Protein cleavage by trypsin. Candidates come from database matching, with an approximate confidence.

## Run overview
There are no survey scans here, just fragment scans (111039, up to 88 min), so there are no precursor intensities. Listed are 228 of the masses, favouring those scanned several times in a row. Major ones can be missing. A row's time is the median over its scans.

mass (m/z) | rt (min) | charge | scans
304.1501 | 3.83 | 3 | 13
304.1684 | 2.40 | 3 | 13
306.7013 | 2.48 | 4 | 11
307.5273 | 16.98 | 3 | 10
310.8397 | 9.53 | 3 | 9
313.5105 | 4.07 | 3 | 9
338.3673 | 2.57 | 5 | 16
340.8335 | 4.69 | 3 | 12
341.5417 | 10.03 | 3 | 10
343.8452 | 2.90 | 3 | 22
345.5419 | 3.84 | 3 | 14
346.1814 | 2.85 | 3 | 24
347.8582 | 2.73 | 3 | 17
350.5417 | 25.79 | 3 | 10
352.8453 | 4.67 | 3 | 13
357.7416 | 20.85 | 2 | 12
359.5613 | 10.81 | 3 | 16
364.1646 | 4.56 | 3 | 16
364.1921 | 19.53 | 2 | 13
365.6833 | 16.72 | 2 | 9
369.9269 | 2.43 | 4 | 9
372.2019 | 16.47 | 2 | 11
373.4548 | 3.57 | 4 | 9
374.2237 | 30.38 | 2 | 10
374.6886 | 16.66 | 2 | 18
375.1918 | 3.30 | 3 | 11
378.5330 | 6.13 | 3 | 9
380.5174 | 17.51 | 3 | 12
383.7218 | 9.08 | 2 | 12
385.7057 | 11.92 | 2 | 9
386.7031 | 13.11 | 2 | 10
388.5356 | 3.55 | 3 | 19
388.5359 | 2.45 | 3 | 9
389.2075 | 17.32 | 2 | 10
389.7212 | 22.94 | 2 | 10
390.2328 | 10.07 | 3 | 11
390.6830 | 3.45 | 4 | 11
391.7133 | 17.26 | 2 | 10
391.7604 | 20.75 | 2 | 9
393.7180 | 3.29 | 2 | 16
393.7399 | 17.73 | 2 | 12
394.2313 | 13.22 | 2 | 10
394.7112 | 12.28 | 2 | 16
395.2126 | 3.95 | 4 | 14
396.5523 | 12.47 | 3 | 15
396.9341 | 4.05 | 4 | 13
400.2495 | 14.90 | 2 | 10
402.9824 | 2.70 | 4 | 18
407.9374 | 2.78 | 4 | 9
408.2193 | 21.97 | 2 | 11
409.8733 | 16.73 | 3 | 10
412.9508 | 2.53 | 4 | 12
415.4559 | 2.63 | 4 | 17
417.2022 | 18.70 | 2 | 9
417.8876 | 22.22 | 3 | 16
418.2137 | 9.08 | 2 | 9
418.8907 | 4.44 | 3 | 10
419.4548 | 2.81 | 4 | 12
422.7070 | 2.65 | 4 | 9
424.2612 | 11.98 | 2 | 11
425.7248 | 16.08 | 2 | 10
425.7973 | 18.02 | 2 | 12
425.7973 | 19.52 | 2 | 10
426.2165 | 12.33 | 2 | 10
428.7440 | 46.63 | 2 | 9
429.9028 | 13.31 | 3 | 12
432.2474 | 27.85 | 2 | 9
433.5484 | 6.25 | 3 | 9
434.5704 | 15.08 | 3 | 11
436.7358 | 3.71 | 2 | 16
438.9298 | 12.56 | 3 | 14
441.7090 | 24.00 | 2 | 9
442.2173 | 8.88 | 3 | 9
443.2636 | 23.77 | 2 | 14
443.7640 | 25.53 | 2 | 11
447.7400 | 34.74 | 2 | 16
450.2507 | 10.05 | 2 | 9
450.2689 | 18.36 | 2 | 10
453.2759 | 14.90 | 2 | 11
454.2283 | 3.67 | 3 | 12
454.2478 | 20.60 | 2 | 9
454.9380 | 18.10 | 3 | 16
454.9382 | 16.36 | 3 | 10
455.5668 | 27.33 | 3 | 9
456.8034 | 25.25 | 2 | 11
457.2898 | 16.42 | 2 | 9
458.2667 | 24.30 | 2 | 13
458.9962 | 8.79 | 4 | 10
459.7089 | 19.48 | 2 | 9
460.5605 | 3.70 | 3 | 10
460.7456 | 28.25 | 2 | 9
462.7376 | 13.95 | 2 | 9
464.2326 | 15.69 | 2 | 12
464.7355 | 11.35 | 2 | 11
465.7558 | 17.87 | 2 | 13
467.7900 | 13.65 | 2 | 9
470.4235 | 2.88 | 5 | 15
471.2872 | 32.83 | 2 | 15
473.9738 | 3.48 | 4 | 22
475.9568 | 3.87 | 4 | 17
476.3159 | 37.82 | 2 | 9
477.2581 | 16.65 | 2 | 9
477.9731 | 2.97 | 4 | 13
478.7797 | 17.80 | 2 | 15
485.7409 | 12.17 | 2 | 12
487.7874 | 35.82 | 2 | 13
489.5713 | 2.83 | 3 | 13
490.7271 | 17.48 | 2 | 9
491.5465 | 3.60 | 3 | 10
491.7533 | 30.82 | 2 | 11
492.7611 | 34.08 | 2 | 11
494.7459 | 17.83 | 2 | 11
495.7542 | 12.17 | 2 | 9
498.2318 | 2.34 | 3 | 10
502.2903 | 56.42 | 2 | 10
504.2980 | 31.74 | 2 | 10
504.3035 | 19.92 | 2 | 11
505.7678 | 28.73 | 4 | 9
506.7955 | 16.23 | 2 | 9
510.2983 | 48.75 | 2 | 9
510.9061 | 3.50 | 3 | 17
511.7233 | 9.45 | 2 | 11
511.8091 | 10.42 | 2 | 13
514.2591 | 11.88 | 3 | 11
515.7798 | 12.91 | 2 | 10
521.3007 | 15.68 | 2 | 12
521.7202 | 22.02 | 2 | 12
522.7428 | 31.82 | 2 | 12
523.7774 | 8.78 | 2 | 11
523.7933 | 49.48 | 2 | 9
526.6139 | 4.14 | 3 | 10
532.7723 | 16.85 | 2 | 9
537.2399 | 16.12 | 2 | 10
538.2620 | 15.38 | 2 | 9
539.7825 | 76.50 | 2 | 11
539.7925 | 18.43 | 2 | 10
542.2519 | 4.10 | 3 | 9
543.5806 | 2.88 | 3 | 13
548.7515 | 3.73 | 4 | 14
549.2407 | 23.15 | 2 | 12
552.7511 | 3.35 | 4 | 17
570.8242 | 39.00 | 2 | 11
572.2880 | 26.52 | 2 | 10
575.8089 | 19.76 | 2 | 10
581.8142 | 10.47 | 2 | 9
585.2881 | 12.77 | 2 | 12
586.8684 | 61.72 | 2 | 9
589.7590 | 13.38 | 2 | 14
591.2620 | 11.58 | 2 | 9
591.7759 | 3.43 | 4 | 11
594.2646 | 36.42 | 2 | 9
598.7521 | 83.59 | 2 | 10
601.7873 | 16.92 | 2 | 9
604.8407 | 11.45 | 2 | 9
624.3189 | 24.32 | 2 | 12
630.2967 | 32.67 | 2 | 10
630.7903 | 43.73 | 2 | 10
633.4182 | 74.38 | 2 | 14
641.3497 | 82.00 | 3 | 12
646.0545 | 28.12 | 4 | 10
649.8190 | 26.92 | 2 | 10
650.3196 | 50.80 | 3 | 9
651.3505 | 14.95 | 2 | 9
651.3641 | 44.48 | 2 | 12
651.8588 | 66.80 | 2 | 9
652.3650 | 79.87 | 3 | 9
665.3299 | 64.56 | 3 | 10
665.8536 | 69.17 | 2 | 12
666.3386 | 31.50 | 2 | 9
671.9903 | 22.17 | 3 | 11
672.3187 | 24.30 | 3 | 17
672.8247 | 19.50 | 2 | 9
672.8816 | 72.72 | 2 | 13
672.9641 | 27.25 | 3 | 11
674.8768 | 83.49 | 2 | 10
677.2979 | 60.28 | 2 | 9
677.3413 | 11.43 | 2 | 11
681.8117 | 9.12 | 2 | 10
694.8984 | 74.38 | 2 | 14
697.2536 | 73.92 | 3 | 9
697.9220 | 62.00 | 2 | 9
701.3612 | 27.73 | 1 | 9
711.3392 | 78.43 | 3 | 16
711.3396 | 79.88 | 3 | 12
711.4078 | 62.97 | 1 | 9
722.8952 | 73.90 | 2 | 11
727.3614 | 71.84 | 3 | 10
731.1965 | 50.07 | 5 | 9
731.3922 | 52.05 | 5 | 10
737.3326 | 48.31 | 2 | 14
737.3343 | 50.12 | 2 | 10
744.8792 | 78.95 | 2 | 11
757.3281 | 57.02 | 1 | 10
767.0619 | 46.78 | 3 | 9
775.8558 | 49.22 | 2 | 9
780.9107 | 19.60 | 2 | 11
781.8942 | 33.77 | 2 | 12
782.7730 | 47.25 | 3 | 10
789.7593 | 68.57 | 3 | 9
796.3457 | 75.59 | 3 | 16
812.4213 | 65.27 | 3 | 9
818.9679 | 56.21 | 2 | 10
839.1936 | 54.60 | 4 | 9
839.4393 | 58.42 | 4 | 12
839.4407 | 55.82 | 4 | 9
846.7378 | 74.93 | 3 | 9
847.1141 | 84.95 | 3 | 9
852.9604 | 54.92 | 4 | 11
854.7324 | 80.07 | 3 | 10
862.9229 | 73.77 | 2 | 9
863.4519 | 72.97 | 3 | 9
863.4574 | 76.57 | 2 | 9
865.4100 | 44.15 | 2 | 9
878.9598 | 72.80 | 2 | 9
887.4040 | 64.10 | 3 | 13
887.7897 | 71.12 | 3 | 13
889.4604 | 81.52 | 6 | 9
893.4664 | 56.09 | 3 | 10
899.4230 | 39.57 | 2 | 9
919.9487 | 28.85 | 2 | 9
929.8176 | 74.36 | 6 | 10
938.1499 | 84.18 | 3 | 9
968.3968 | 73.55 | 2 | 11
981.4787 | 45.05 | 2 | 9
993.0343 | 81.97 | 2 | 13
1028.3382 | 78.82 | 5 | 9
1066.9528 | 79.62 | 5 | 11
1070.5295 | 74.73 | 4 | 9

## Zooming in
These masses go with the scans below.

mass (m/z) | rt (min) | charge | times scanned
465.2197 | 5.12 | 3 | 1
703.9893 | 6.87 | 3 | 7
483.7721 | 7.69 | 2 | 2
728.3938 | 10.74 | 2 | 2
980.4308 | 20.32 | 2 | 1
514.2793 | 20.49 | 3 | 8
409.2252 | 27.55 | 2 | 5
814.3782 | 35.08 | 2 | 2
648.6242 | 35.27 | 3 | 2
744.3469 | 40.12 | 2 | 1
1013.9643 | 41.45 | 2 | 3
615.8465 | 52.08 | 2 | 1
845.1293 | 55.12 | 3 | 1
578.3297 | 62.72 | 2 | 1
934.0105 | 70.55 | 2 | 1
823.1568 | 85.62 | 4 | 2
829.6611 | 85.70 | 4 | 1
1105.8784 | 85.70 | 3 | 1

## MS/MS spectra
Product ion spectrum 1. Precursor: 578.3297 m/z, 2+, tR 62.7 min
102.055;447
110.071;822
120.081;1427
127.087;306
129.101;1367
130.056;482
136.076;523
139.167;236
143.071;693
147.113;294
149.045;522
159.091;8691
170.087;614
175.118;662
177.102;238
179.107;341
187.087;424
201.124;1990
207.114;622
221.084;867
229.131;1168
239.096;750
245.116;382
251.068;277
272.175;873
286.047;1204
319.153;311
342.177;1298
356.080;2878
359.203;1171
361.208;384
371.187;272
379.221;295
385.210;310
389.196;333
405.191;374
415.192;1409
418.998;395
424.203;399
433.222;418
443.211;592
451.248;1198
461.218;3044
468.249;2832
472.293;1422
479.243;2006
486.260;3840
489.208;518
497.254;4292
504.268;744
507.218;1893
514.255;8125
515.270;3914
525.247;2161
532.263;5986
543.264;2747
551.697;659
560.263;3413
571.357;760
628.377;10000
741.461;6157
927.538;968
Candidate sequences:
#1 DLWLGVLPSR: firm, 99%
Interpreted peaks:
102.055;447 [?]
110.071;822 [?]
120.081;1427 [?]
127.087;306 [?]
129.101;1367 [?]
130.056;482 [?]
136.076;523 [?]
139.167;236 [?]
143.071;693 [?]
147.113;294 [?]
149.045;522 [?]
159.091;8691 [imm. W]
170.087;614 [?]
175.118;662 [y1]
177.102;238 [?]
179.107;341 [?]
187.087;424 [?]
201.124;1990 [a2]
207.114;622 [?]
221.084;867 [?]
229.131;1168 [?]
239.096;750 [?]
245.116;382 [?]
251.068;277 [?]
272.175;873 [?]
286.047;1204 [?]
319.153;311 [?]
342.177;1298 [y3-NH3]
356.080;2878 [?]
359.203;1171 [y3]
361.208;384 [?]
371.187;272 [?]
379.221;295 [?]
385.210;310 [?]
389.196;333 [?]
405.191;374 [?]
415.192;1409 [b3]
418.998;395 [?]
424.203;399 [?]
433.222;418 [?]
443.211;592 [?]
451.248;1198 [?]
461.218;3044 [?]
468.249;2832 [?]
472.293;1422 [?]
479.243;2006 [?]
486.260;3840 [?]
489.208;518 [?]
497.254;4292 [?]
504.268;744 [?]
507.218;1893 [?]
514.255;8125 [?]
515.270;3914 [?]
525.247;2161 [?]
532.263;5986 [?]
543.264;2747 [?]
551.697;659 [?]
560.263;3413 [?]
571.357;760 [y5]
628.377;10000 [y6]
741.461;6157 [y7]
927.538;968 [y8]

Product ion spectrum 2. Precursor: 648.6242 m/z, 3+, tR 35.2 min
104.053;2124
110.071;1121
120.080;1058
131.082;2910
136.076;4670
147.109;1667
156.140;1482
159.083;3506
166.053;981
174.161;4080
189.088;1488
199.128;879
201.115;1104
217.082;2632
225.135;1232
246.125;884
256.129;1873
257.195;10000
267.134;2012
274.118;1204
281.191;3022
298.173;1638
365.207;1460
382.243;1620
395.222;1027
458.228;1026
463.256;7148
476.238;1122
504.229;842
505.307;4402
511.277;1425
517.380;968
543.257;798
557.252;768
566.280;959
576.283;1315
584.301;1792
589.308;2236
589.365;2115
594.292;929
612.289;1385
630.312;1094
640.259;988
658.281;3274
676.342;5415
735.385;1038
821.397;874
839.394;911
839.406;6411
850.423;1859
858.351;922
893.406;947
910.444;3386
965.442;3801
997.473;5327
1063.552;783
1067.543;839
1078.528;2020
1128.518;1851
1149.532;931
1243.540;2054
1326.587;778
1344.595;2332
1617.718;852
Candidate sequences:
#1 GTPASWTDMSAYSGHTFK: firm, 99%
Interpreted peaks:
104.053;2124 [imm. M]
110.071;1121 [imm. H]
120.080;1058 [imm. F]
131.082;2910 [a2]
136.076;4670 [imm. Y]
147.109;1667 [?]
156.140;1482 [?]
159.083;3506 [?]
166.053;981 [?]
174.161;4080 [?]
189.088;1488 [?]
199.128;879 [?]
201.115;1104 [?]
217.082;2632 [?]
225.135;1232 [?]
246.125;884 [?]
256.129;1873 [b3]
257.195;10000 [?]
267.134;2012 [?]
274.118;1204 [?]
281.191;3022 [?]
298.173;1638 [?]
365.207;1460 [?]
382.243;1620 [?]
395.222;1027 [?]
458.228;1026 [?]
463.256;7148 [?]
476.238;1122 [?]
504.229;842 [?]
505.307;4402 [?]
511.277;1425 [?]
517.380;968 [?]
543.257;798 [internal PASWT]
557.252;768 [?]
566.280;959 [?]
576.283;1315 [?]
584.301;1792 [?]
589.308;2236 [y5]
589.365;2115 [?]
594.292;929 [?]
612.289;1385 [?]
630.312;1094 [?]
640.259;988 [?]
658.281;3274 [internal PASWTD]
676.342;5415 [y6]
735.385;1038 [?]
821.397;874 [y7-H2O]
839.394;911 [?]
839.406;6411 [y7]
850.423;1859 [?]
858.351;922 [?]
893.406;947 [y16++]
910.444;3386 [y8]
965.442;3801 [?]
997.473;5327 [y9]
1063.552;783 [?]
1067.543;839 [?]
1078.528;2020 [?]
1128.518;1851 [y10]
1149.532;931 [?]
1243.540;2054 [y11]
1326.587;778 [y12-H2O]
1344.595;2332 [y12]
1617.718;852 [y14]

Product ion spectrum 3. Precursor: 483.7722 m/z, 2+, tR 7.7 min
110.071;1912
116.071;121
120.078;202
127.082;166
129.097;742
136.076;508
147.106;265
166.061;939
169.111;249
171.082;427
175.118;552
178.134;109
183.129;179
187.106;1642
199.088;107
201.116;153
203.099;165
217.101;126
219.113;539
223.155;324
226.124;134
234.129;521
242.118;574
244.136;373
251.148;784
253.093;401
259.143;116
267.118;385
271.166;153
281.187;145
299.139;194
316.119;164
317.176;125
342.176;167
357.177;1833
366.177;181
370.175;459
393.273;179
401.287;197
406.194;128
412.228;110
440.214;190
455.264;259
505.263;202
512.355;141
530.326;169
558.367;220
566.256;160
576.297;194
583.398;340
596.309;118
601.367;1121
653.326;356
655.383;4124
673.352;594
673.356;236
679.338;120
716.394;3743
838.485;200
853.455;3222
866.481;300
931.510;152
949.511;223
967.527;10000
Candidate sequences:
#1 IHDAELLR: firm, 99%
Interpreted peaks:
110.071;1912 [imm. H]
116.071;121 [?]
120.078;202 [?]
127.082;166 [?]
129.097;742 [?]
136.076;508 [?]
147.106;265 [?]
166.061;939 [?]
169.111;249 [?]
171.082;427 [?]
175.118;552 [y1]
178.134;109 [?]
183.129;179 [?]
187.106;1642 [?]
199.088;107 [?]
201.116;153 [?]
203.099;165 [?]
217.101;126 [?]
219.113;539 [b4++]
223.155;324 [a2]
226.124;134 [?]
234.129;521 [?]
242.118;574 [?]
244.136;373 [?]
251.148;784 [b2]
253.093;401 [?]
259.143;116 [?]
267.118;385 [?]
271.166;153 [?]
281.187;145 [?]
299.139;194 [?]
316.119;164 [?]
317.176;125 [?]
342.176;167 [?]
357.177;1833 [?]
366.177;181 [b3]
370.175;459 [?]
393.273;179 [?]
401.287;197 [y3]
406.194;128 [?]
412.228;110 [?]
440.214;190 [?]
455.264;259 [?]
505.263;202 [?]
512.355;141 [?]
530.326;169 [y4]
558.367;220 [?]
566.256;160 [b5]
576.297;194 [?]
583.398;340 [?]
596.309;118 [?]
601.367;1121 [y5]
653.326;356 [?]
655.383;4124 [?]
673.352;594 [?]
673.356;236 [?]
679.338;120 [b6]
716.394;3743 [y6]
838.485;200 [?]
853.455;3222 [y7]
866.481;300 [?]
931.510;152 [?]
949.511;223 [?]
967.527;10000 [?]
Likely co-fragmented peptide: YMPAVGDSK, 2+, precursor 484.23. Ions: y4 406.194, y5 505.263, y6 576.297, y7 673.352

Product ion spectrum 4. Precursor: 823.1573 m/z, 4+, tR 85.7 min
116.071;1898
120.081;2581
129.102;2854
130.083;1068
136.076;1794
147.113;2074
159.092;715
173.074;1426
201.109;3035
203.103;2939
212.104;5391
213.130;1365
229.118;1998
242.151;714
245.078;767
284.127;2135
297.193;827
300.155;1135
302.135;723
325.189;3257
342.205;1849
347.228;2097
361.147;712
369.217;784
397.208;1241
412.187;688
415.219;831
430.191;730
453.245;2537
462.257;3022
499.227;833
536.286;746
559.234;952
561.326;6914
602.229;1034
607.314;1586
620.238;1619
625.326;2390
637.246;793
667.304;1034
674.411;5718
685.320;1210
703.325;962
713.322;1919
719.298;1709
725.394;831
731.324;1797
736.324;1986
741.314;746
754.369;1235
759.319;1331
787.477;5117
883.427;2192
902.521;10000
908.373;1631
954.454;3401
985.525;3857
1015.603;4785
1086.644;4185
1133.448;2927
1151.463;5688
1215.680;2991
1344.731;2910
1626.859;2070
Candidate sequences:
#1 YGSSAGNVGDEGGVAPNIQTAEEALDLIVDSIK: good, 90%
Interpreted peaks:
116.071;1898 [?]
120.081;2581 [?]
129.102;2854 [y1-H2O]
130.083;1068 [?]
136.076;1794 [imm. Y]
147.113;2074 [y1]
159.092;715 [?]
173.074;1426 [?]
201.109;3035 [?]
203.103;2939 [?]
212.104;5391 [internal PN]
213.130;1365 [?]
229.118;1998 [internal LD]
242.151;714 [internal IQ]
245.078;767 [internal DE]
284.127;2135 [?]
297.193;827 [?]
300.155;1135 [internal ALD]
302.135;723 [internal TAE]
325.189;3257 [internal PNI]
342.205;1849 [internal LDL]
347.228;2097 [y3]
361.147;712 [?]
369.217;784 [?]
397.208;1241 [?]
412.187;688 [?]
415.219;831 [internal IVDS]
430.191;730 [internal QTAE]
453.245;2537 [internal PNIQ]
462.257;3022 [y4]
499.227;833 [?]
536.286;746 [?]
559.234;952 [?]
561.326;6914 [y5]
602.229;1034 [?]
607.314;1586 [?]
620.238;1619 [b7-NH3]
625.326;2390 [internal PNIQTA]
637.246;793 [b7]
667.304;1034 [?]
674.411;5718 [y6]
685.320;1210 [?]
703.325;962 [?]
713.322;1919 [?]
719.298;1709 [b8-NH3]
725.394;831 [?]
731.324;1797 [?]
736.324;1986 [b8]
741.314;746 [?]
754.369;1235 [?]
759.319;1331 [?]
787.477;5117 [y7]
883.427;2192 [?]
902.521;10000 [y8]
908.373;1631 [b10]
954.454;3401 [?]
985.525;3857 [?]
1015.603;4785 [y9]
1086.644;4185 [y10]
1133.448;2927 [b13-H2O]
1151.463;5688 [b13]
1215.680;2991 [y11]
1344.731;2910 [y12]
1626.859;2070 [y15-H2O]

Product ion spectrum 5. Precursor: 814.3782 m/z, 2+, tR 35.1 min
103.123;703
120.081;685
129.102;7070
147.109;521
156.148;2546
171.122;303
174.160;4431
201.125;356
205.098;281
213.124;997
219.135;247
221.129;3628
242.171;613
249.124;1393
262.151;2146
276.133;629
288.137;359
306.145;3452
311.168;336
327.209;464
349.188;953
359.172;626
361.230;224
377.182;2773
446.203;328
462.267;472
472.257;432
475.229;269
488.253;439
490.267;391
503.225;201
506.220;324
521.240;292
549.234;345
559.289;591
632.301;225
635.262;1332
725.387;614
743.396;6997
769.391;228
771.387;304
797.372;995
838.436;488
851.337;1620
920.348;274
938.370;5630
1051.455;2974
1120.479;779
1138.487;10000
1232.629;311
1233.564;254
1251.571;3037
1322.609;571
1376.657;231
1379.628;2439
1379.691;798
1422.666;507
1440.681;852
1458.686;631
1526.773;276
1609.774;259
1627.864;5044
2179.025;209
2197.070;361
Candidate sequences:
#1 TFGAISLSTDEEDSR: firm, 99%
Interpreted peaks:
103.123;703 [?]
120.081;685 [imm. F]
129.102;7070 [?]
147.109;521 [?]
156.148;2546 [?]
171.122;303 [?]
174.160;4431 [?]
201.125;356 [internal IS]
205.098;281 [internal FG]
213.124;997 [?]
219.135;247 [?]
221.129;3628 [a2]
242.171;613 [?]
249.124;1393 [b2]
262.151;2146 [y2]
276.133;629 [internal FGA]
288.137;359 [b3-H2O]
306.145;3452 [b3]
311.168;336 [?]
327.209;464 [?]
349.188;953 [a4]
359.172;626 [b4-H2O]
361.230;224 [?]
377.182;2773 [b4]
446.203;328 [?]
462.267;472 [?]
472.257;432 [b5-H2O]
475.229;269 [?]
488.253;439 [?]
490.267;391 [b5]
503.225;201 [?]
506.220;324 [y4]
521.240;292 [?]
549.234;345 [?]
559.289;591 [b6-H2O]
632.301;225 [?]
635.262;1332 [y5]
725.387;614 [?]
743.396;6997 [?]
769.391;228 [?]
771.387;304 [?]
797.372;995 [?]
838.436;488 [?]
851.337;1620 [y7]
920.348;274 [?]
938.370;5630 [y8]
1051.455;2974 [y9]
1120.479;779 [y10-H2O]
1138.487;10000 [y10]
1232.629;311 [?]
1233.564;254 [b12-H2O]
1251.571;3037 [b12]
1322.609;571 [y12]
1376.657;231 [?]
1379.628;2439 [y13]
1379.691;798 [?]
1422.666;507 [?]
1440.681;852 [?]
1458.686;631 [?]
1526.773;276 [?]
1609.774;259 [?]
1627.864;5044 [?]
2179.025;209 [?]
2197.070;361 [?]

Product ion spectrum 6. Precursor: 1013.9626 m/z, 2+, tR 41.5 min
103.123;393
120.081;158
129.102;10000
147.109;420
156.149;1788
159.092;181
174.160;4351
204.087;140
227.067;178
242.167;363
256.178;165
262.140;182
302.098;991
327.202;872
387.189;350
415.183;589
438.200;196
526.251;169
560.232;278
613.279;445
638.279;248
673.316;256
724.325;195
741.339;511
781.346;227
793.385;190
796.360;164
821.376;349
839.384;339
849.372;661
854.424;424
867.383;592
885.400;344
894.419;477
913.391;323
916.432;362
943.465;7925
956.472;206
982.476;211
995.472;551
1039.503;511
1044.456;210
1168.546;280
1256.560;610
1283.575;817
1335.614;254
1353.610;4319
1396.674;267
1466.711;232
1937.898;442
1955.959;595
Candidate sequences:
#1 [Acetyl]-SDGITDIDEGQIQSTYDK: good, 90%
Interpreted peaks:
103.123;393 [?]
120.081;158 [?]
129.102;10000 [y1-H2O]
147.109;420 [?]
156.149;1788 [?]
159.092;181 [?]
174.160;4351 [?]
204.087;140 [?]
227.067;178 [b2-H2O]
242.167;363 [?]
256.178;165 [?]
262.140;182 [y2]
302.098;991 [b3]
327.202;872 [?]
387.189;350 [a4]
415.183;589 [b4]
438.200;196 [?]
526.251;169 [y4]
560.232;278 [?]
613.279;445 [y5]
638.279;248 [?]
673.316;256 [?]
724.325;195 [?]
741.339;511 [y6]
781.346;227 [?]
793.385;190 [?]
796.360;164 [?]
821.376;349 [?]
839.384;339 [?]
849.372;661 [?]
854.424;424 [y7]
867.383;592 [?]
885.400;344 [?]
894.419;477 [?]
913.391;323 [?]
916.432;362 [?]
943.465;7925 [?]
956.472;206 [?]
982.476;211 [y8]
995.472;551 [?]
1039.503;511 [y9]
1044.456;210 [?]
1168.546;280 [y10]
1256.560;610 [?]
1283.575;817 [y11]
1335.614;254 [?]
1353.610;4319 [?]
1396.674;267 [?]
1466.711;232 [?]
1937.898;442 [?]
1955.959;595 [?]

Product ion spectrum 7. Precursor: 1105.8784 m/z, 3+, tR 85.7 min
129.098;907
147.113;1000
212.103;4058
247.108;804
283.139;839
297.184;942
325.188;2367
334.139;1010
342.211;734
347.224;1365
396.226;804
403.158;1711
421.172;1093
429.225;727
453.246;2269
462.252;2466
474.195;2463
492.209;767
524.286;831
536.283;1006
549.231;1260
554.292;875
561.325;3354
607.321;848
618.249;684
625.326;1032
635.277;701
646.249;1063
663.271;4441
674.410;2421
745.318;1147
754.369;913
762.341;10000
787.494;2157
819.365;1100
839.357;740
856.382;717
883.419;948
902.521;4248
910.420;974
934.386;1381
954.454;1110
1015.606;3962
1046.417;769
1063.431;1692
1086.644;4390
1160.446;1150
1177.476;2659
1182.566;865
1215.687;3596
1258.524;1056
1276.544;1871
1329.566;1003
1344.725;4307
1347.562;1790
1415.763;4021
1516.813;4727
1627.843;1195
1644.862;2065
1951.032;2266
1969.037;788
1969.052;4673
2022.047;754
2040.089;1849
Compared with scan 4, the neutral mass is about 26.01 Da heavier. Shared peaks include that scan's y5, y6, y7, y8, y9, y10, y11 and y12. Shifted by that mass: scan 4's b7 to 663.271, b8 to 762.341, b10 to 934.386, b13 to 1177.476.
Candidate sequences:
#1 [Delta:H(2)C(2)]-YGSSAGNVGDEGGVAPNIQTAEEALDLIVDSIK: fair, 75%
Interpreted peaks:
129.098;907 [?]
147.113;1000 [y1]
212.103;4058 [internal PN]
247.108;804 [b2]
283.139;839 [internal APN]
297.184;942 [?]
325.188;2367 [internal PNI]
334.139;1010 [b3]
342.211;734 [?]
347.224;1365 [?]
396.226;804 [internal APNI]
403.158;1711 [b4-H2O]
421.172;1093 [b4]
429.225;727 [?]
453.246;2269 [internal PNIQ]
462.252;2466 [y4]
474.195;2463 [b5-H2O]
492.209;767 [b5]
524.286;831 [?]
536.283;1006 [?]
549.231;1260 [b6]
554.292;875 [internal PNIQT]
561.325;3354 [y5]
607.321;848 [?]
618.249;684 [?]
625.326;1032 [internal PNIQTA]
635.277;701 [a7]
646.249;1063 [b7-NH3]
663.271;4441 [b7]
674.410;2421 [y6]
745.318;1147 [b8-NH3]
754.369;913 [?]
762.341;10000 [b8]
787.494;2157 [y7]
819.365;1100 [b9]
839.357;740 [?]
856.382;717 [?]
883.419;948 [?]
902.521;4248 [y8]
910.420;974 [?]
934.386;1381 [b10]
954.454;1110 [?]
1015.606;3962 [y9]
1046.417;769 [b11-NH3]
1063.431;1692 [b11]
1086.644;4390 [y10]
1160.446;1150 [b13-NH3]
1177.476;2659 [b13]
1182.566;865 [?]
1215.687;3596 [y11]
1258.524;1056 [b14-H2O]
1276.544;1871 [b14]
1329.566;1003 [b15-H2O]
1344.725;4307 [y12]
1347.562;1790 [?]
1415.763;4021 [y13]
1516.813;4727 [y14]
1627.843;1195 [y15-NH3]
1644.862;2065 [y15]
1951.032;2266 [y18-H2O]
1969.037;788 [?]
1969.052;4673 [y18]
2022.047;754 [?]
2040.089;1849 [y19]

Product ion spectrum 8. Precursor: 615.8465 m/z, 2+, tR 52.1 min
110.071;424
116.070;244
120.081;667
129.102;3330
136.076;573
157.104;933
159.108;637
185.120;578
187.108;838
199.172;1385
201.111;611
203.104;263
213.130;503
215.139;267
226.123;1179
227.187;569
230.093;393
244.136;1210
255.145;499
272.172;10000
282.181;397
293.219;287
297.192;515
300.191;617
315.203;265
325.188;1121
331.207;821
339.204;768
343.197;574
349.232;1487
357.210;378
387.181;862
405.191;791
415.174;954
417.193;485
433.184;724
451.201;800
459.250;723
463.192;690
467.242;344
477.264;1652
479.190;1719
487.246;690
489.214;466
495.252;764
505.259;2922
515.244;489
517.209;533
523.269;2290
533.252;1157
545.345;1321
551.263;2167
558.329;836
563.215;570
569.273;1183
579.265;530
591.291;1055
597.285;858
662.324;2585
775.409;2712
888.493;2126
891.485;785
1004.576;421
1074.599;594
Candidate sequences:
#1 GVSVLIAGFDPR: firm, 99%
Interpreted peaks:
110.071;424 [?]
116.070;244 [?]
120.081;667 [imm. F]
129.102;3330 [a2]
136.076;573 [?]
157.104;933 [?]
159.108;637 [?]
185.120;578 [?]
187.108;838 [?]
199.172;1385 [?]
201.111;611 [?]
203.104;263 [?]
213.130;503 [?]
215.139;267 [?]
226.123;1179 [b3-H2O]
227.187;569 [?]
230.093;393 [?]
244.136;1210 [?]
255.145;499 [y2-NH3]
272.172;10000 [y2]
282.181;397 [internal SVL-H2O]
293.219;287 [?]
297.192;515 [?]
300.191;617 [internal SVL]
315.203;265 [a4]
325.188;1121 [b4-H2O]
331.207;821 [?]
339.204;768 [?]
343.197;574 [b4]
349.232;1487 [?]
357.210;378 [?]
387.181;862 [?]
405.191;791 [?]
415.174;954 [?]
417.193;485 [?]
433.184;724 [?]
451.201;800 [?]
459.250;723 [?]
463.192;690 [?]
467.242;344 [?]
477.264;1652 [?]
479.190;1719 [?]
487.246;690 [?]
489.214;466 [?]
495.252;764 [?]
505.259;2922 [?]
515.244;489 [?]
517.209;533 [?]
523.269;2290 [?]
533.252;1157 [?]
545.345;1321 [?]
551.263;2167 [?]
558.329;836 [?]
563.215;570 [?]
569.273;1183 [?]
579.265;530 [?]
591.291;1055 [y5]
597.285;858 [?]
662.324;2585 [y6]
775.409;2712 [y7]
888.493;2126 [y8]
891.485;785 [?]
1004.576;421 [?]
1074.599;594 [y10]

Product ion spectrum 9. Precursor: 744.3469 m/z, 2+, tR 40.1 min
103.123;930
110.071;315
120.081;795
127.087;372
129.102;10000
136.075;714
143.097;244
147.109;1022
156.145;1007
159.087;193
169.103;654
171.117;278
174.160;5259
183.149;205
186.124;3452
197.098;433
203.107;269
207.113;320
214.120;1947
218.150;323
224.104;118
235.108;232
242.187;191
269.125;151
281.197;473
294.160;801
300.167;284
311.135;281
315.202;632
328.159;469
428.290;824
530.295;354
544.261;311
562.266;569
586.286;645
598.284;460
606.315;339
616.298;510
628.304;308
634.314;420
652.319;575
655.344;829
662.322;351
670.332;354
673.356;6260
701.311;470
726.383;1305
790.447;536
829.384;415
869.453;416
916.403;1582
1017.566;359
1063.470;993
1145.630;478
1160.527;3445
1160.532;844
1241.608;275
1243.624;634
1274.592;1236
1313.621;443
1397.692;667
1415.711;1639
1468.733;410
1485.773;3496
Candidate sequences:
#1 NVNPFSQDYEFK: firm, 99%
Interpreted peaks:
103.123;930 [?]
110.071;315 [?]
120.081;795 [imm. F]
127.087;372 [?]
129.102;10000 [y1-H2O]
136.075;714 [imm. Y]
143.097;244 [?]
147.109;1022 [?]
156.145;1007 [?]
159.087;193 [?]
169.103;654 [?]
171.117;278 [?]
174.160;5259 [?]
183.149;205 [?]
186.124;3452 [a2]
197.098;433 [?]
203.107;269 [?]
207.113;320 [?]
214.120;1947 [b2]
218.150;323 [?]
224.104;118 [?]
235.108;232 [?]
242.187;191 [?]
269.125;151 [?]
281.197;473 [?]
294.160;801 [?]
300.167;284 [a3]
311.135;281 [b3-NH3]
315.202;632 [?]
328.159;469 [b3]
428.290;824 [?]
530.295;354 [?]
544.261;311 [?]
562.266;569 [?]
586.286;645 [y4]
598.284;460 [?]
606.315;339 [?]
616.298;510 [?]
628.304;308 [?]
634.314;420 [?]
652.319;575 [?]
655.344;829 [?]
662.322;351 [?]
670.332;354 [?]
673.356;6260 [?]
701.311;470 [y5]
726.383;1305 [?]
790.447;536 [?]
829.384;415 [y6]
869.453;416 [?]
916.403;1582 [y7]
1017.566;359 [?]
1063.470;993 [y8]
1145.630;478 [?]
1160.527;3445 [y9]
1160.532;844 [?]
1241.608;275 [?]
1243.624;634 [?]
1274.592;1236 [?]
1313.621;443 [?]
1397.692;667 [?]
1415.711;1639 [?]
1468.733;410 [?]
1485.773;3496 [?]

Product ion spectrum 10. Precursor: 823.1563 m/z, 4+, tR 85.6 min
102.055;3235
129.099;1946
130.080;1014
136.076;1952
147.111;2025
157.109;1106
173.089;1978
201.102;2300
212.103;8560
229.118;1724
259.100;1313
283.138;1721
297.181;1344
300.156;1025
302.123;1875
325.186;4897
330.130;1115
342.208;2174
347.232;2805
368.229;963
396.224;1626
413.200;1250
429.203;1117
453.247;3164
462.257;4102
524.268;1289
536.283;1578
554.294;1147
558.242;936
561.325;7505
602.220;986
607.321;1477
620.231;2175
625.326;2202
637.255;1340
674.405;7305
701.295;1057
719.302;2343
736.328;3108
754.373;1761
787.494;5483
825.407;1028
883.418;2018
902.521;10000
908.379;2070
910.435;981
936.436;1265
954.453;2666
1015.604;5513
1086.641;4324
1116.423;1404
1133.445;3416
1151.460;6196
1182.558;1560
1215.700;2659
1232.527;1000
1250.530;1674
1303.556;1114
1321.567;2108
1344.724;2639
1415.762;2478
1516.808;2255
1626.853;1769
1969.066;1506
Same precursor as scan 4 and at about the same time. Shared peaks include scan 4's y4, y5, y6, y7, y8, y9, y10 and y12.
Candidate sequences:
#1 YGSSAGNVGDEGGVAPNIQTAEEALDLIVDSIK: firm, 99%
Interpreted peaks:
102.055;3235 [imm. E]
129.099;1946 [?]
130.080;1014 [?]
136.076;1952 [imm. Y]
147.111;2025 [y1]
157.109;1106 [?]
173.089;1978 [?]
201.102;2300 [?]
212.103;8560 [internal PN]
229.118;1724 [internal LD]
259.100;1313 [?]
283.138;1721 [internal APN]
297.181;1344 [?]
300.156;1025 [internal ALD]
302.123;1875 [?]
325.186;4897 [internal PNI]
330.130;1115 [internal AEE]
342.208;2174 [?]
347.232;2805 [y3]
368.229;963 [?]
396.224;1626 [internal APNI]
413.200;1250 [?]
429.203;1117 [?]
453.247;3164 [internal PNIQ]
462.257;4102 [y4]
524.268;1289 [?]
536.283;1578 [?]
554.294;1147 [internal PNIQT]
558.242;936 [?]
561.325;7505 [y5]
602.220;986 [?]
607.321;1477 [?]
620.231;2175 [b7-NH3]
625.326;2202 [?]
637.255;1340 [b7]
674.405;7305 [y6]
701.295;1057 [?]
719.302;2343 [b8-NH3]
736.328;3108 [b8]
754.373;1761 [?]
787.494;5483 [y7]
825.407;1028 [?]
883.418;2018 [?]
902.521;10000 [y8]
908.379;2070 [b10]
910.435;981 [?]
936.436;1265 [?]
954.453;2666 [?]
1015.604;5513 [y9]
1086.641;4324 [y10]
1116.423;1404 [?]
1133.445;3416 [b13-H2O]
1151.460;6196 [b13]
1182.558;1560 [?]
1215.700;2659 [?]
1232.527;1000 [b14-H2O]
1250.530;1674 [b14]
1303.556;1114 [b15-H2O]
1321.567;2108 [b15]
1344.724;2639 [y12]
1415.762;2478 [y13]
1516.808;2255 [y14]
1626.853;1769 [y15-H2O]
1969.066;1506 [y18]

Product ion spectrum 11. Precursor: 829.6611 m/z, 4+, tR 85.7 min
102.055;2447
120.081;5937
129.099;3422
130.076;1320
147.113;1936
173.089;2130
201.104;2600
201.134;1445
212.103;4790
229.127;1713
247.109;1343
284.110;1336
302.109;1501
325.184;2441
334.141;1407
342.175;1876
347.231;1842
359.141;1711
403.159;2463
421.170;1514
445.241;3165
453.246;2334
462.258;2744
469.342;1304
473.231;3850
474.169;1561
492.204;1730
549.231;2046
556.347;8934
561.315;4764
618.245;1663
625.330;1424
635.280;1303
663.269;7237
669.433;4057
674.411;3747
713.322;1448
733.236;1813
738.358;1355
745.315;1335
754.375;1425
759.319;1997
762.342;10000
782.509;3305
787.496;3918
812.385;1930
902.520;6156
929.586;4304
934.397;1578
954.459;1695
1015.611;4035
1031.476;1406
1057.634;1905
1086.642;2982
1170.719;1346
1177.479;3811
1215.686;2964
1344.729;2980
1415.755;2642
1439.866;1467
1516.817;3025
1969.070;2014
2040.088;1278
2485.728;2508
Compared with scan 4, the neutral mass is about 26.02 Da heavier. Recurring here: scan 4's y4, y6, y7, y8, y9, y10, y11 and y12. Shifted by that mass: that scan's b7 to 663.269, b8 to 762.342, b10 to 934.397, b13 to 1177.479.
Candidate sequences:
#1 [Delta:H(2)C(2)]-YGSSAGNVGDEGGVAPNIQTAEEALDLIVDSIK: good, 85%
Interpreted peaks:
102.055;2447 [imm. E]
120.081;5937 [?]
129.099;3422 [?]
130.076;1320 [?]
147.113;1936 [y1]
173.089;2130 [?]
201.104;2600 [?]
201.134;1445 [?]
212.103;4790 [internal PN]
229.127;1713 [?]
247.109;1343 [b2]
284.110;1336 [?]
302.109;1501 [?]
325.184;2441 [?]
334.141;1407 [b3]
342.175;1876 [internal AGNV]
347.231;1842 [y3]
359.141;1711 [?]
403.159;2463 [b4-H2O]
421.170;1514 [b4]
445.241;3165 [?]
453.246;2334 [internal PNIQ]
462.258;2744 [y4]
469.342;1304 [?]
473.231;3850 [?]
474.169;1561 [?]
492.204;1730 [b5]
549.231;2046 [b6]
556.347;8934 [?]
561.315;4764 [?]
618.245;1663 [?]
625.330;1424 [internal PNIQTA]
635.280;1303 [a7]
663.269;7237 [b7]
669.433;4057 [?]
674.411;3747 [y6]
713.322;1448 [?]
733.236;1813 [?]
738.358;1355 [?]
745.315;1335 [b8-NH3]
754.375;1425 [?]
759.319;1997 [?]
762.342;10000 [b8]
782.509;3305 [?]
787.496;3918 [y7]
812.385;1930 [?]
902.520;6156 [y8]
929.586;4304 [?]
934.397;1578 [b10]
954.459;1695 [?]
1015.611;4035 [y9]
1031.476;1406 [?]
1057.634;1905 [?]
1086.642;2982 [y10]
1170.719;1346 [?]
1177.479;3811 [b13]
1215.686;2964 [y11]
1344.729;2980 [y12]
1415.755;2642 [y13]
1439.866;1467 [?]
1516.817;3025 [y14]
1969.070;2014 [y18]
2040.088;1278 [y19]
2485.728;2508 [?]

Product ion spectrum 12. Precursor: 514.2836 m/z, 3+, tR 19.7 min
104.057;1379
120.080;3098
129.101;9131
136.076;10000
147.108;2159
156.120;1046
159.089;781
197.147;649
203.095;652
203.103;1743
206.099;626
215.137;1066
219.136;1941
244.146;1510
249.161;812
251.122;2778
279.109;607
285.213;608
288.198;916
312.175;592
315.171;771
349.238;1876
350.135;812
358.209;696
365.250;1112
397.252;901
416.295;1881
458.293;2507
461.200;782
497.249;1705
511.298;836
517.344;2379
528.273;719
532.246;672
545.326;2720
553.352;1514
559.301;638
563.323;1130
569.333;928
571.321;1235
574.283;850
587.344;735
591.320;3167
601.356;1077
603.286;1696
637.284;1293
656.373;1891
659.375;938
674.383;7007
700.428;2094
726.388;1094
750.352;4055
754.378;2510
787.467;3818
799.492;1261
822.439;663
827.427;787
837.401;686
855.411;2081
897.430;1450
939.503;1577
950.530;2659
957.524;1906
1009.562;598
Candidate sequences:
#1 KADYIYIEEIRK: good, 90%
Interpreted peaks:
104.057;1379 [?]
120.080;3098 [?]
129.101;9131 [y1-H2O]
136.076;10000 [imm. Y]
147.108;2159 [?]
156.120;1046 [?]
159.089;781 [?]
197.147;649 [?]
203.095;652 [?]
203.103;1743 [?]
206.099;626 [?]
215.137;1066 [?]
219.136;1941 [?]
244.146;1510 [?]
249.161;812 [?]
251.122;2778 [?]
279.109;607 [?]
285.213;608 [?]
288.198;916 [?]
312.175;592 [?]
315.171;771 [?]
349.238;1876 [?]
350.135;812 [internal ADY]
358.209;696 [?]
365.250;1112 [?]
397.252;901 [?]
416.295;1881 [y3]
458.293;2507 [?]
461.200;782 [b4-NH3]
497.249;1705 [?]
511.298;836 [?]
517.344;2379 [?]
528.273;719 [?]
532.246;672 [?]
545.326;2720 [?]
553.352;1514 [?]
559.301;638 [?]
563.323;1130 [a5]
569.333;928 [?]
571.321;1235 [?]
574.283;850 [b5-NH3]
587.344;735 [?]
591.320;3167 [b5]
601.356;1077 [?]
603.286;1696 [?]
637.284;1293 [?]
656.373;1891 [y5-H2O]
659.375;938 [?]
674.383;7007 [y5]
700.428;2094 [?]
726.388;1094 [?]
750.352;4055 [?]
754.378;2510 [b6]
787.467;3818 [y6]
799.492;1261 [?]
822.439;663 [?]
827.427;787 [?]
837.401;686 [?]
855.411;2081 [?]
897.430;1450 [?]
939.503;1577 [?]
950.530;2659 [y7]
957.524;1906 [?]
1009.562;598 [?]

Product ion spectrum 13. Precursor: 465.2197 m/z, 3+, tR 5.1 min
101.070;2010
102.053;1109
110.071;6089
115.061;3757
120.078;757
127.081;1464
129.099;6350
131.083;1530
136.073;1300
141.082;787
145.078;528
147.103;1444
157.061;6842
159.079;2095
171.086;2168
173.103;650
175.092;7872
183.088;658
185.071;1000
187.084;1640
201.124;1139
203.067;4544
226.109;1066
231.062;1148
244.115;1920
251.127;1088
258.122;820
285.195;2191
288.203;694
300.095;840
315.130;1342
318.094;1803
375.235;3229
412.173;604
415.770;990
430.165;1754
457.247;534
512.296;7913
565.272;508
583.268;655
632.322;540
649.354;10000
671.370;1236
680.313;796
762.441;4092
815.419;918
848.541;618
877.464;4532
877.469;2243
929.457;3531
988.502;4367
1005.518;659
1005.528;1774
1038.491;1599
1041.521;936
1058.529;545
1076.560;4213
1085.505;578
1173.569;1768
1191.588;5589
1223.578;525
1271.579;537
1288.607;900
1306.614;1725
Candidate sequences:
#1 SDDAQDIHHSIR: firm, 99%
Interpreted peaks:
101.070;2010 [imm. Q]
102.053;1109 [?]
110.071;6089 [imm. H]
115.061;3757 [?]
120.078;757 [?]
127.081;1464 [?]
129.099;6350 [?]
131.083;1530 [?]
136.073;1300 [?]
141.082;787 [?]
145.078;528 [?]
147.103;1444 [?]
157.061;6842 [?]
159.079;2095 [?]
171.086;2168 [?]
173.103;650 [?]
175.092;7872 [?]
183.088;658 [?]
185.071;1000 [?]
187.084;1640 [?]
201.124;1139 [internal SI]
203.067;4544 [b2]
226.109;1066 [?]
231.062;1148 [internal DD]
244.115;1920 [?]
251.127;1088 [?]
258.122;820 [?]
285.195;2191 [?]
288.203;694 [y2]
300.095;840 [?]
315.130;1342 [internal DAQ]
318.094;1803 [b3]
375.235;3229 [y3]
412.173;604 [?]
415.770;990 [?]
430.165;1754 [?]
457.247;534 [?]
512.296;7913 [y4]
565.272;508 [?]
583.268;655 [?]
632.322;540 [y5-NH3]
649.354;10000 [y5]
671.370;1236 [?]
680.313;796 [?]
762.441;4092 [y6]
815.419;918 [?]
848.541;618 [?]
877.464;4532 [y7]
877.469;2243 [?]
929.457;3531 [?]
988.502;4367 [y8-NH3]
1005.518;659 [y8]
1005.528;1774 [?]
1038.491;1599 [?]
1041.521;936 [?]
1058.529;545 [?]
1076.560;4213 [y9]
1085.505;578 [?]
1173.569;1768 [y10-H2O]
1191.588;5589 [y10]
1223.578;525 [?]
1271.579;537 [?]
1288.607;900 [y11-H2O]
1306.614;1725 [y11]

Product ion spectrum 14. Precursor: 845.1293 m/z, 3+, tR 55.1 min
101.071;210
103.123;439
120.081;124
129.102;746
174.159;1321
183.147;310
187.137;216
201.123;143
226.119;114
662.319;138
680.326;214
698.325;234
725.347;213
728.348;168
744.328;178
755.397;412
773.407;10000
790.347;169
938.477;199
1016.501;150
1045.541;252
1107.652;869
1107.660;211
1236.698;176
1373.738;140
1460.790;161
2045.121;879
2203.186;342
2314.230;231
Candidate sequences:
#1 SIQSAPQVLFSHEPPLEIQGVVR picked at isotope +2: good, 90%
Interpreted peaks:
101.071;210 [imm. Q]
103.123;439 [?]
120.081;124 [imm. F]
129.102;746 [?]
174.159;1321 [?]
183.147;310 [?]
187.137;216 [?]
201.123;143 [b2]
226.119;114 [?]
662.319;138 [?]
680.326;214 [?]
698.325;234 [?]
725.347;213 [?]
728.348;168 [?]
744.328;178 [?]
755.397;412 [?]
773.407;10000 [?]
790.347;169 [?]
938.477;199 [?]
1016.501;150 [?]
1045.541;252 [?]
1107.652;869 [y10]
1107.660;211 [?]
1236.698;176 [y11]
1373.738;140 [?]
1460.790;161 [y13]
2045.121;879 [y18]
2203.186;342 [y20]
2314.230;231 [y21-NH3]

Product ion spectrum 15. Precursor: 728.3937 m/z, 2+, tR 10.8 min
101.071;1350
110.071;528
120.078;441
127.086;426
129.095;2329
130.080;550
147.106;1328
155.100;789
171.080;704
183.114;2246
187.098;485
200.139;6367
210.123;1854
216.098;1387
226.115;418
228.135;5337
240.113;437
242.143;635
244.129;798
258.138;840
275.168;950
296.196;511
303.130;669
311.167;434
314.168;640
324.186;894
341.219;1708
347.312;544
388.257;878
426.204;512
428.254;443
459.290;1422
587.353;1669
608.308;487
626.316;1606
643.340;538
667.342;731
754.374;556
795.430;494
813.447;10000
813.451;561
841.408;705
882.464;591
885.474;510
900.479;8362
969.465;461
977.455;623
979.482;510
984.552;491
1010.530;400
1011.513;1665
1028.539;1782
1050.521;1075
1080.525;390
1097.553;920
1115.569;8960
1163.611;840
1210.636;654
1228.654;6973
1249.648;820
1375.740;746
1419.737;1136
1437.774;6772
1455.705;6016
Candidate sequences:
#1 QVISQSPEGAALQK: firm, 99%
Interpreted peaks:
101.071;1350 [a1]
110.071;528 [?]
120.078;441 [?]
127.086;426 [?]
129.095;2329 [?]
130.080;550 [?]
147.106;1328 [?]
155.100;789 [?]
171.080;704 [?]
183.114;2246 [?]
187.098;485 [?]
200.139;6367 [a2]
210.123;1854 [b2-H2O]
216.098;1387 [internal SQ]
226.115;418 [?]
228.135;5337 [b2]
240.113;437 [?]
242.143;635 [?]
244.129;798 [?]
258.138;840 [?]
275.168;950 [y2]
296.196;511 [?]
303.130;669 [internal SQS]
311.167;434 [?]
314.168;640 [?]
324.186;894 [?]
341.219;1708 [b3]
347.312;544 [?]
388.257;878 [y3]
426.204;512 [?]
428.254;443 [b4]
459.290;1422 [y4]
587.353;1669 [y6]
608.308;487 [?]
626.316;1606 [b6-NH3]
643.340;538 [b6]
667.342;731 [?]
754.374;556 [?]
795.430;494 [y8-H2O]
813.447;10000 [y8]
813.451;561 [?]
841.408;705 [?]
882.464;591 [y9-H2O]
885.474;510 [?]
900.479;8362 [y9]
969.465;461 [?]
977.455;623 [?]
979.482;510 [b10-H2O]
984.552;491 [?]
1010.530;400 [y10-H2O]
1011.513;1665 [y10-NH3]
1028.539;1782 [y10]
1050.521;1075 [b11-H2O]
1080.525;390 [?]
1097.553;920 [y11-H2O]
1115.569;8960 [y11]
1163.611;840 [b12-H2O]
1210.636;654 [y12-H2O]
1228.654;6973 [y12]
1249.648;820 [?]
1375.740;746 [?]
1419.737;1136 [?]
1437.774;6772 [?]
1455.705;6016 [?]

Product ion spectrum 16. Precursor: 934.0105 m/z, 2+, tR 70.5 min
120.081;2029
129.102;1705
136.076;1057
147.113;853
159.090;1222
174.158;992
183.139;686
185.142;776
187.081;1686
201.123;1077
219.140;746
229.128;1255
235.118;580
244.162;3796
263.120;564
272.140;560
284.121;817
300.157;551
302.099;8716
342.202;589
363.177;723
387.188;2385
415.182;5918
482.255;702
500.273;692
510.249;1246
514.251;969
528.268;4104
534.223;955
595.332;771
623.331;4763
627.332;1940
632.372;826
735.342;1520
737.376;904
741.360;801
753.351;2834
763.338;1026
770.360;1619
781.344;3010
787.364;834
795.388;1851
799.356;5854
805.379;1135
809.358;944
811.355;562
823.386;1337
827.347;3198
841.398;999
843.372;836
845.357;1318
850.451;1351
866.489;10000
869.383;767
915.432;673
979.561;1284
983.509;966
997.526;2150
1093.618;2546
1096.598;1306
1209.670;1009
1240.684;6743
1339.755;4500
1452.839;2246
Candidate sequences:
#1 DADILVFNIPHQFLPK: firm, 99%
Interpreted peaks:
120.081;2029 [imm. F]
129.102;1705 [y1-H2O]
136.076;1057 [?]
147.113;853 [y1]
159.090;1222 [?]
174.158;992 [?]
183.139;686 [?]
185.142;776 [?]
187.081;1686 [?]
201.123;1077 [?]
219.140;746 [?]
229.128;1255 [?]
235.118;580 [internal PH]
244.162;3796 [?]
263.120;564 [?]
272.140;560 [?]
284.121;817 [?]
300.157;551 [internal ADI]
302.099;8716 [b3]
342.202;589 [internal DIL]
363.177;723 [internal PHQ]
387.188;2385 [a4]
415.182;5918 [b4]
482.255;702 [?]
500.273;692 [a5]
510.249;1246 [internal PHQF]
514.251;969 [?]
528.268;4104 [b5]
534.223;955 [?]
595.332;771 [?]
623.331;4763 [internal PHQFL]
627.332;1940 [b6]
632.372;826 [y5]
735.342;1520 [?]
737.376;904 [?]
741.360;801 [?]
753.351;2834 [?]
763.338;1026 [?]
770.360;1619 [?]
781.344;3010 [?]
787.364;834 [?]
795.388;1851 [?]
799.356;5854 [?]
805.379;1135 [?]
809.358;944 [?]
811.355;562 [?]
823.386;1337 [?]
827.347;3198 [?]
841.398;999 [?]
843.372;836 [?]
845.357;1318 [?]
850.451;1351 [?]
866.489;10000 [y7]
869.383;767 [?]
915.432;673 [?]
979.561;1284 [?]
983.509;966 [?]
997.526;2150 [?]
1093.618;2546 [y9]
1096.598;1306 [?]
1209.670;1009 [?]
1240.684;6743 [y10]
1339.755;4500 [y11]
1452.839;2246 [y12]

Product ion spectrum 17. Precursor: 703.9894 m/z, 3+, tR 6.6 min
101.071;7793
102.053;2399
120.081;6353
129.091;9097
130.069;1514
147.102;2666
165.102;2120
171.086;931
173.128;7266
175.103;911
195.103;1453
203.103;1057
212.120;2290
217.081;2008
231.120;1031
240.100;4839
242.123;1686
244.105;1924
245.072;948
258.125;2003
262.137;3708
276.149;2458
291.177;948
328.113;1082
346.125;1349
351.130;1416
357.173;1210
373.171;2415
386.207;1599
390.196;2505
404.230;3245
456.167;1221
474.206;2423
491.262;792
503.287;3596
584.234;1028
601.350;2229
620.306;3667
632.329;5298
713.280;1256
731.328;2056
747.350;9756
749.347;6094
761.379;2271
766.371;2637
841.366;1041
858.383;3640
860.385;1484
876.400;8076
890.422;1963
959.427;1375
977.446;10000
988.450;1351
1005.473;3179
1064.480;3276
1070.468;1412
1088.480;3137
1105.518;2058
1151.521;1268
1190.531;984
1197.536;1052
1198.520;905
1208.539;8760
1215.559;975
Candidate sequences:
#1 KFQSEEQQQTEDELQDK: firm, 99%
Interpreted peaks:
101.071;7793 [imm. Q]
102.053;2399 [?]
120.081;6353 [imm. F]
129.091;9097 [?]
130.069;1514 [?]
147.102;2666 [?]
165.102;2120 [?]
171.086;931 [?]
173.128;7266 [?]
175.103;911 [?]
195.103;1453 [?]
203.103;1057 [?]
212.120;2290 [?]
217.081;2008 [internal SE]
231.120;1031 [?]
240.100;4839 [?]
242.123;1686 [?]
244.105;1924 [?]
245.072;948 [?]
258.125;2003 [?]
262.137;3708 [y2]
276.149;2458 [?]
291.177;948 [?]
328.113;1082 [internal SEE-H2O]
346.125;1349 [internal SEE]
351.130;1416 [?]
357.173;1210 [?]
373.171;2415 [y3-NH3]
386.207;1599 [?]
390.196;2505 [y3]
404.230;3245 [b3]
456.167;1221 [?]
474.206;2423 [?]
491.262;792 [b4]
503.287;3596 [y4]
584.234;1028 [?]
601.350;2229 [?]
620.306;3667 [b5]
632.329;5298 [y5]
713.280;1256 [?]
731.328;2056 [b6-H2O]
747.350;9756 [y6]
749.347;6094 [b6]
761.379;2271 [?]
766.371;2637 [?]
841.366;1041 [?]
858.383;3640 [y7-H2O]
860.385;1484 [b7-NH3]
876.400;8076 [y7]
890.422;1963 [?]
959.427;1375 [y8-H2O]
977.446;10000 [y8]
988.450;1351 [b8-NH3]
1005.473;3179 [b8]
1064.480;3276 [?]
1070.468;1412 [?]
1088.480;3137 [y9-NH3]
1105.518;2058 [y9]
1151.521;1268 [?]
1190.531;984 [?]
1197.536;1052 [?]
1198.520;905 [?]
1208.539;8760 [?]
1215.559;975 [y10-H2O]

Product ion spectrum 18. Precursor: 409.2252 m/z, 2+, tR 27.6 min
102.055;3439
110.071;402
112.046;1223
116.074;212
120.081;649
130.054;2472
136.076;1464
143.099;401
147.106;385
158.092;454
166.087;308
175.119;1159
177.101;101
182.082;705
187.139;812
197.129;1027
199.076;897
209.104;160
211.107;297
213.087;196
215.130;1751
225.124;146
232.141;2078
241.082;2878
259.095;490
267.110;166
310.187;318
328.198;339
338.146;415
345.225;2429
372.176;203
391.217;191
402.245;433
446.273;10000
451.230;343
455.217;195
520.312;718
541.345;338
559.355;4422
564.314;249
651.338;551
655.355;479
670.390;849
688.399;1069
Candidate sequences:
#1 EELTLGR: firm, 99%
Interpreted peaks:
102.055;3439 [a1]
110.071;402 [?]
112.046;1223 [?]
116.074;212 [?]
120.081;649 [?]
130.054;2472 [?]
136.076;1464 [?]
143.099;401 [?]
147.106;385 [?]
158.092;454 [y1-NH3]
166.087;308 [?]
175.119;1159 [y1]
177.101;101 [?]
182.082;705 [?]
187.139;812 [?]
197.129;1027 [?]
199.076;897 [?]
209.104;160 [?]
211.107;297 [?]
213.087;196 [?]
215.130;1751 [?]
225.124;146 [?]
232.141;2078 [y2]
241.082;2878 [b2-H2O]
259.095;490 [b2]
267.110;166 [?]
310.187;318 [?]
328.198;339 [y3-NH3]
338.146;415 [?]
345.225;2429 [y3]
372.176;203 [b3]
391.217;191 [?]
402.245;433 [?]
446.273;10000 [y4]
451.230;343 [?]
455.217;195 [b4-H2O]
520.312;718 [?]
541.345;338 [y5-H2O]
559.355;4422 [y5]
564.314;249 [?]
651.338;551 [?]
655.355;479 [?]
670.390;849 [y6-H2O]
688.399;1069 [y6]

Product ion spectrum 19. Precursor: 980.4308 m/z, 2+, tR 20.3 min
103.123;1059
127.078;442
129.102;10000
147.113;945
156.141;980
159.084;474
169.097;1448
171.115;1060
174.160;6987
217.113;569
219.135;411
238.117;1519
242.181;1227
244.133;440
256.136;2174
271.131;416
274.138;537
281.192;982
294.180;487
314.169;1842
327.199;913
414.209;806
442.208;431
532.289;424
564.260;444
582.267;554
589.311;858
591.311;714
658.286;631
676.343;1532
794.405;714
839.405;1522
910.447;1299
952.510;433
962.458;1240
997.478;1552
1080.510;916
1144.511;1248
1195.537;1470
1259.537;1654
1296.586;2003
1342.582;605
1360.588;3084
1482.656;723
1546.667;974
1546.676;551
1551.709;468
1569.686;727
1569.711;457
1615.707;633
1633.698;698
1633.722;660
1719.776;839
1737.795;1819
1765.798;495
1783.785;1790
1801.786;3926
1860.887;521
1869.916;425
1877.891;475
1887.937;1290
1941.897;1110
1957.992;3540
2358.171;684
Compared with scan 2, this peptide measures about 16.00 Da heavier. Recurring here: that scan's y5, y6, y7, y8 and y9. Shifted by that mass: that scan's y10 to 1144.511, y11 to 1259.537, y12 to 1360.588, y14 to 1633.698.
Candidate sequences:
#1 GTPASWTDM[Oxidation]SAYSGHTFK: firm, 99%
Interpreted peaks:
103.123;1059 [?]
127.078;442 [?]
129.102;10000 [y1-H2O]
147.113;945 [y1]
156.141;980 [?]
159.084;474 [?]
169.097;1448 [?]
171.115;1060 [?]
174.160;6987 [?]
217.113;569 [?]
219.135;411 [?]
238.117;1519 [b3-H2O]
242.181;1227 [?]
244.133;440 [?]
256.136;2174 [?]
271.131;416 [?]
274.138;537 [?]
281.192;982 [?]
294.180;487 [y2]
314.169;1842 [?]
327.199;913 [?]
414.209;806 [?]
442.208;431 [internal PASW]
532.289;424 [y4]
564.260;444 [?]
582.267;554 [b6-H2O]
589.311;858 [y5]
591.311;714 [?]
658.286;631 [internal PASWTD]
676.343;1532 [y6]
794.405;714 [?]
839.405;1522 [y7]
910.447;1299 [y8]
952.510;433 [?]
962.458;1240 [?]
997.478;1552 [y9]
1080.510;916 [y10-CH4SO]
1144.511;1248 [y10]
1195.537;1470 [y11-CH4SO]
1259.537;1654 [y11]
1296.586;2003 [y12-CH4SO]
1342.582;605 [y12-H2O]
1360.588;3084 [y12]
1482.656;723 [?]
1546.667;974 [y13]
1546.676;551 [?]
1551.709;468 [?]
1569.686;727 [?]
1569.711;457 [?]
1615.707;633 [?]
1633.698;698 [y14]
1633.722;660 [?]
1719.776;839 [?]
1737.795;1819 [y16-CH4SO]
1765.798;495 [?]
1783.785;1790 [y16-H2O]
1801.786;3926 [y16]
1860.887;521 [?]
1869.916;425 [?]
1877.891;475 [?]
1887.937;1290 [?]
1941.897;1110 [?]
1957.992;3540 [?]
2358.171;684 [?]

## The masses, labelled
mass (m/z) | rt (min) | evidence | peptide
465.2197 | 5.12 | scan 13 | SDDAQDIHHSIR
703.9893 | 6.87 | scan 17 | KFQSEEQQQTEDELQDK
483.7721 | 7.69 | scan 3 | IHDAELLR
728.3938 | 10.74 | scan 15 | QVISQSPEGAALQK
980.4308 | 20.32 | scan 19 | GTPASWTDM[Oxidation]SAYSGHTFK
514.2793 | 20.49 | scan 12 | KADYIYIEEIRK
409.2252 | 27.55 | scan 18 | EELTLGR
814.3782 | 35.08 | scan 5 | TFGAISLSTDEEDSR
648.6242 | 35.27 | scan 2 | GTPASWTDMSAYSGHTFK
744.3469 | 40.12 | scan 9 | NVNPFSQDYEFK
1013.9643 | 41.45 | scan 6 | [Acetyl]-SDGITDIDEGQIQSTYDK
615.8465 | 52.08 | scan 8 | GVSVLIAGFDPR
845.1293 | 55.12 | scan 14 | SIQSAPQVLFSHEPPLEIQGVVR picked at isotope +2
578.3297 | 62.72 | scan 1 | DLWLGVLPSR
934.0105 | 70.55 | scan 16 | DADILVFNIPHQFLPK
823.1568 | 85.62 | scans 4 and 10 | YGSSAGNVGDEGGVAPNIQTAEEALDLIVDSIK
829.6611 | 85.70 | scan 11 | [Delta:H(2)C(2)]-YGSSAGNVGDEGGVAPNIQTAEEALDLIVDSIK
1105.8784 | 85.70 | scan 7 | [Delta:H(2)C(2)]-YGSSAGNVGDEGGVAPNIQTAEEALDLIVDSIK (uncertain)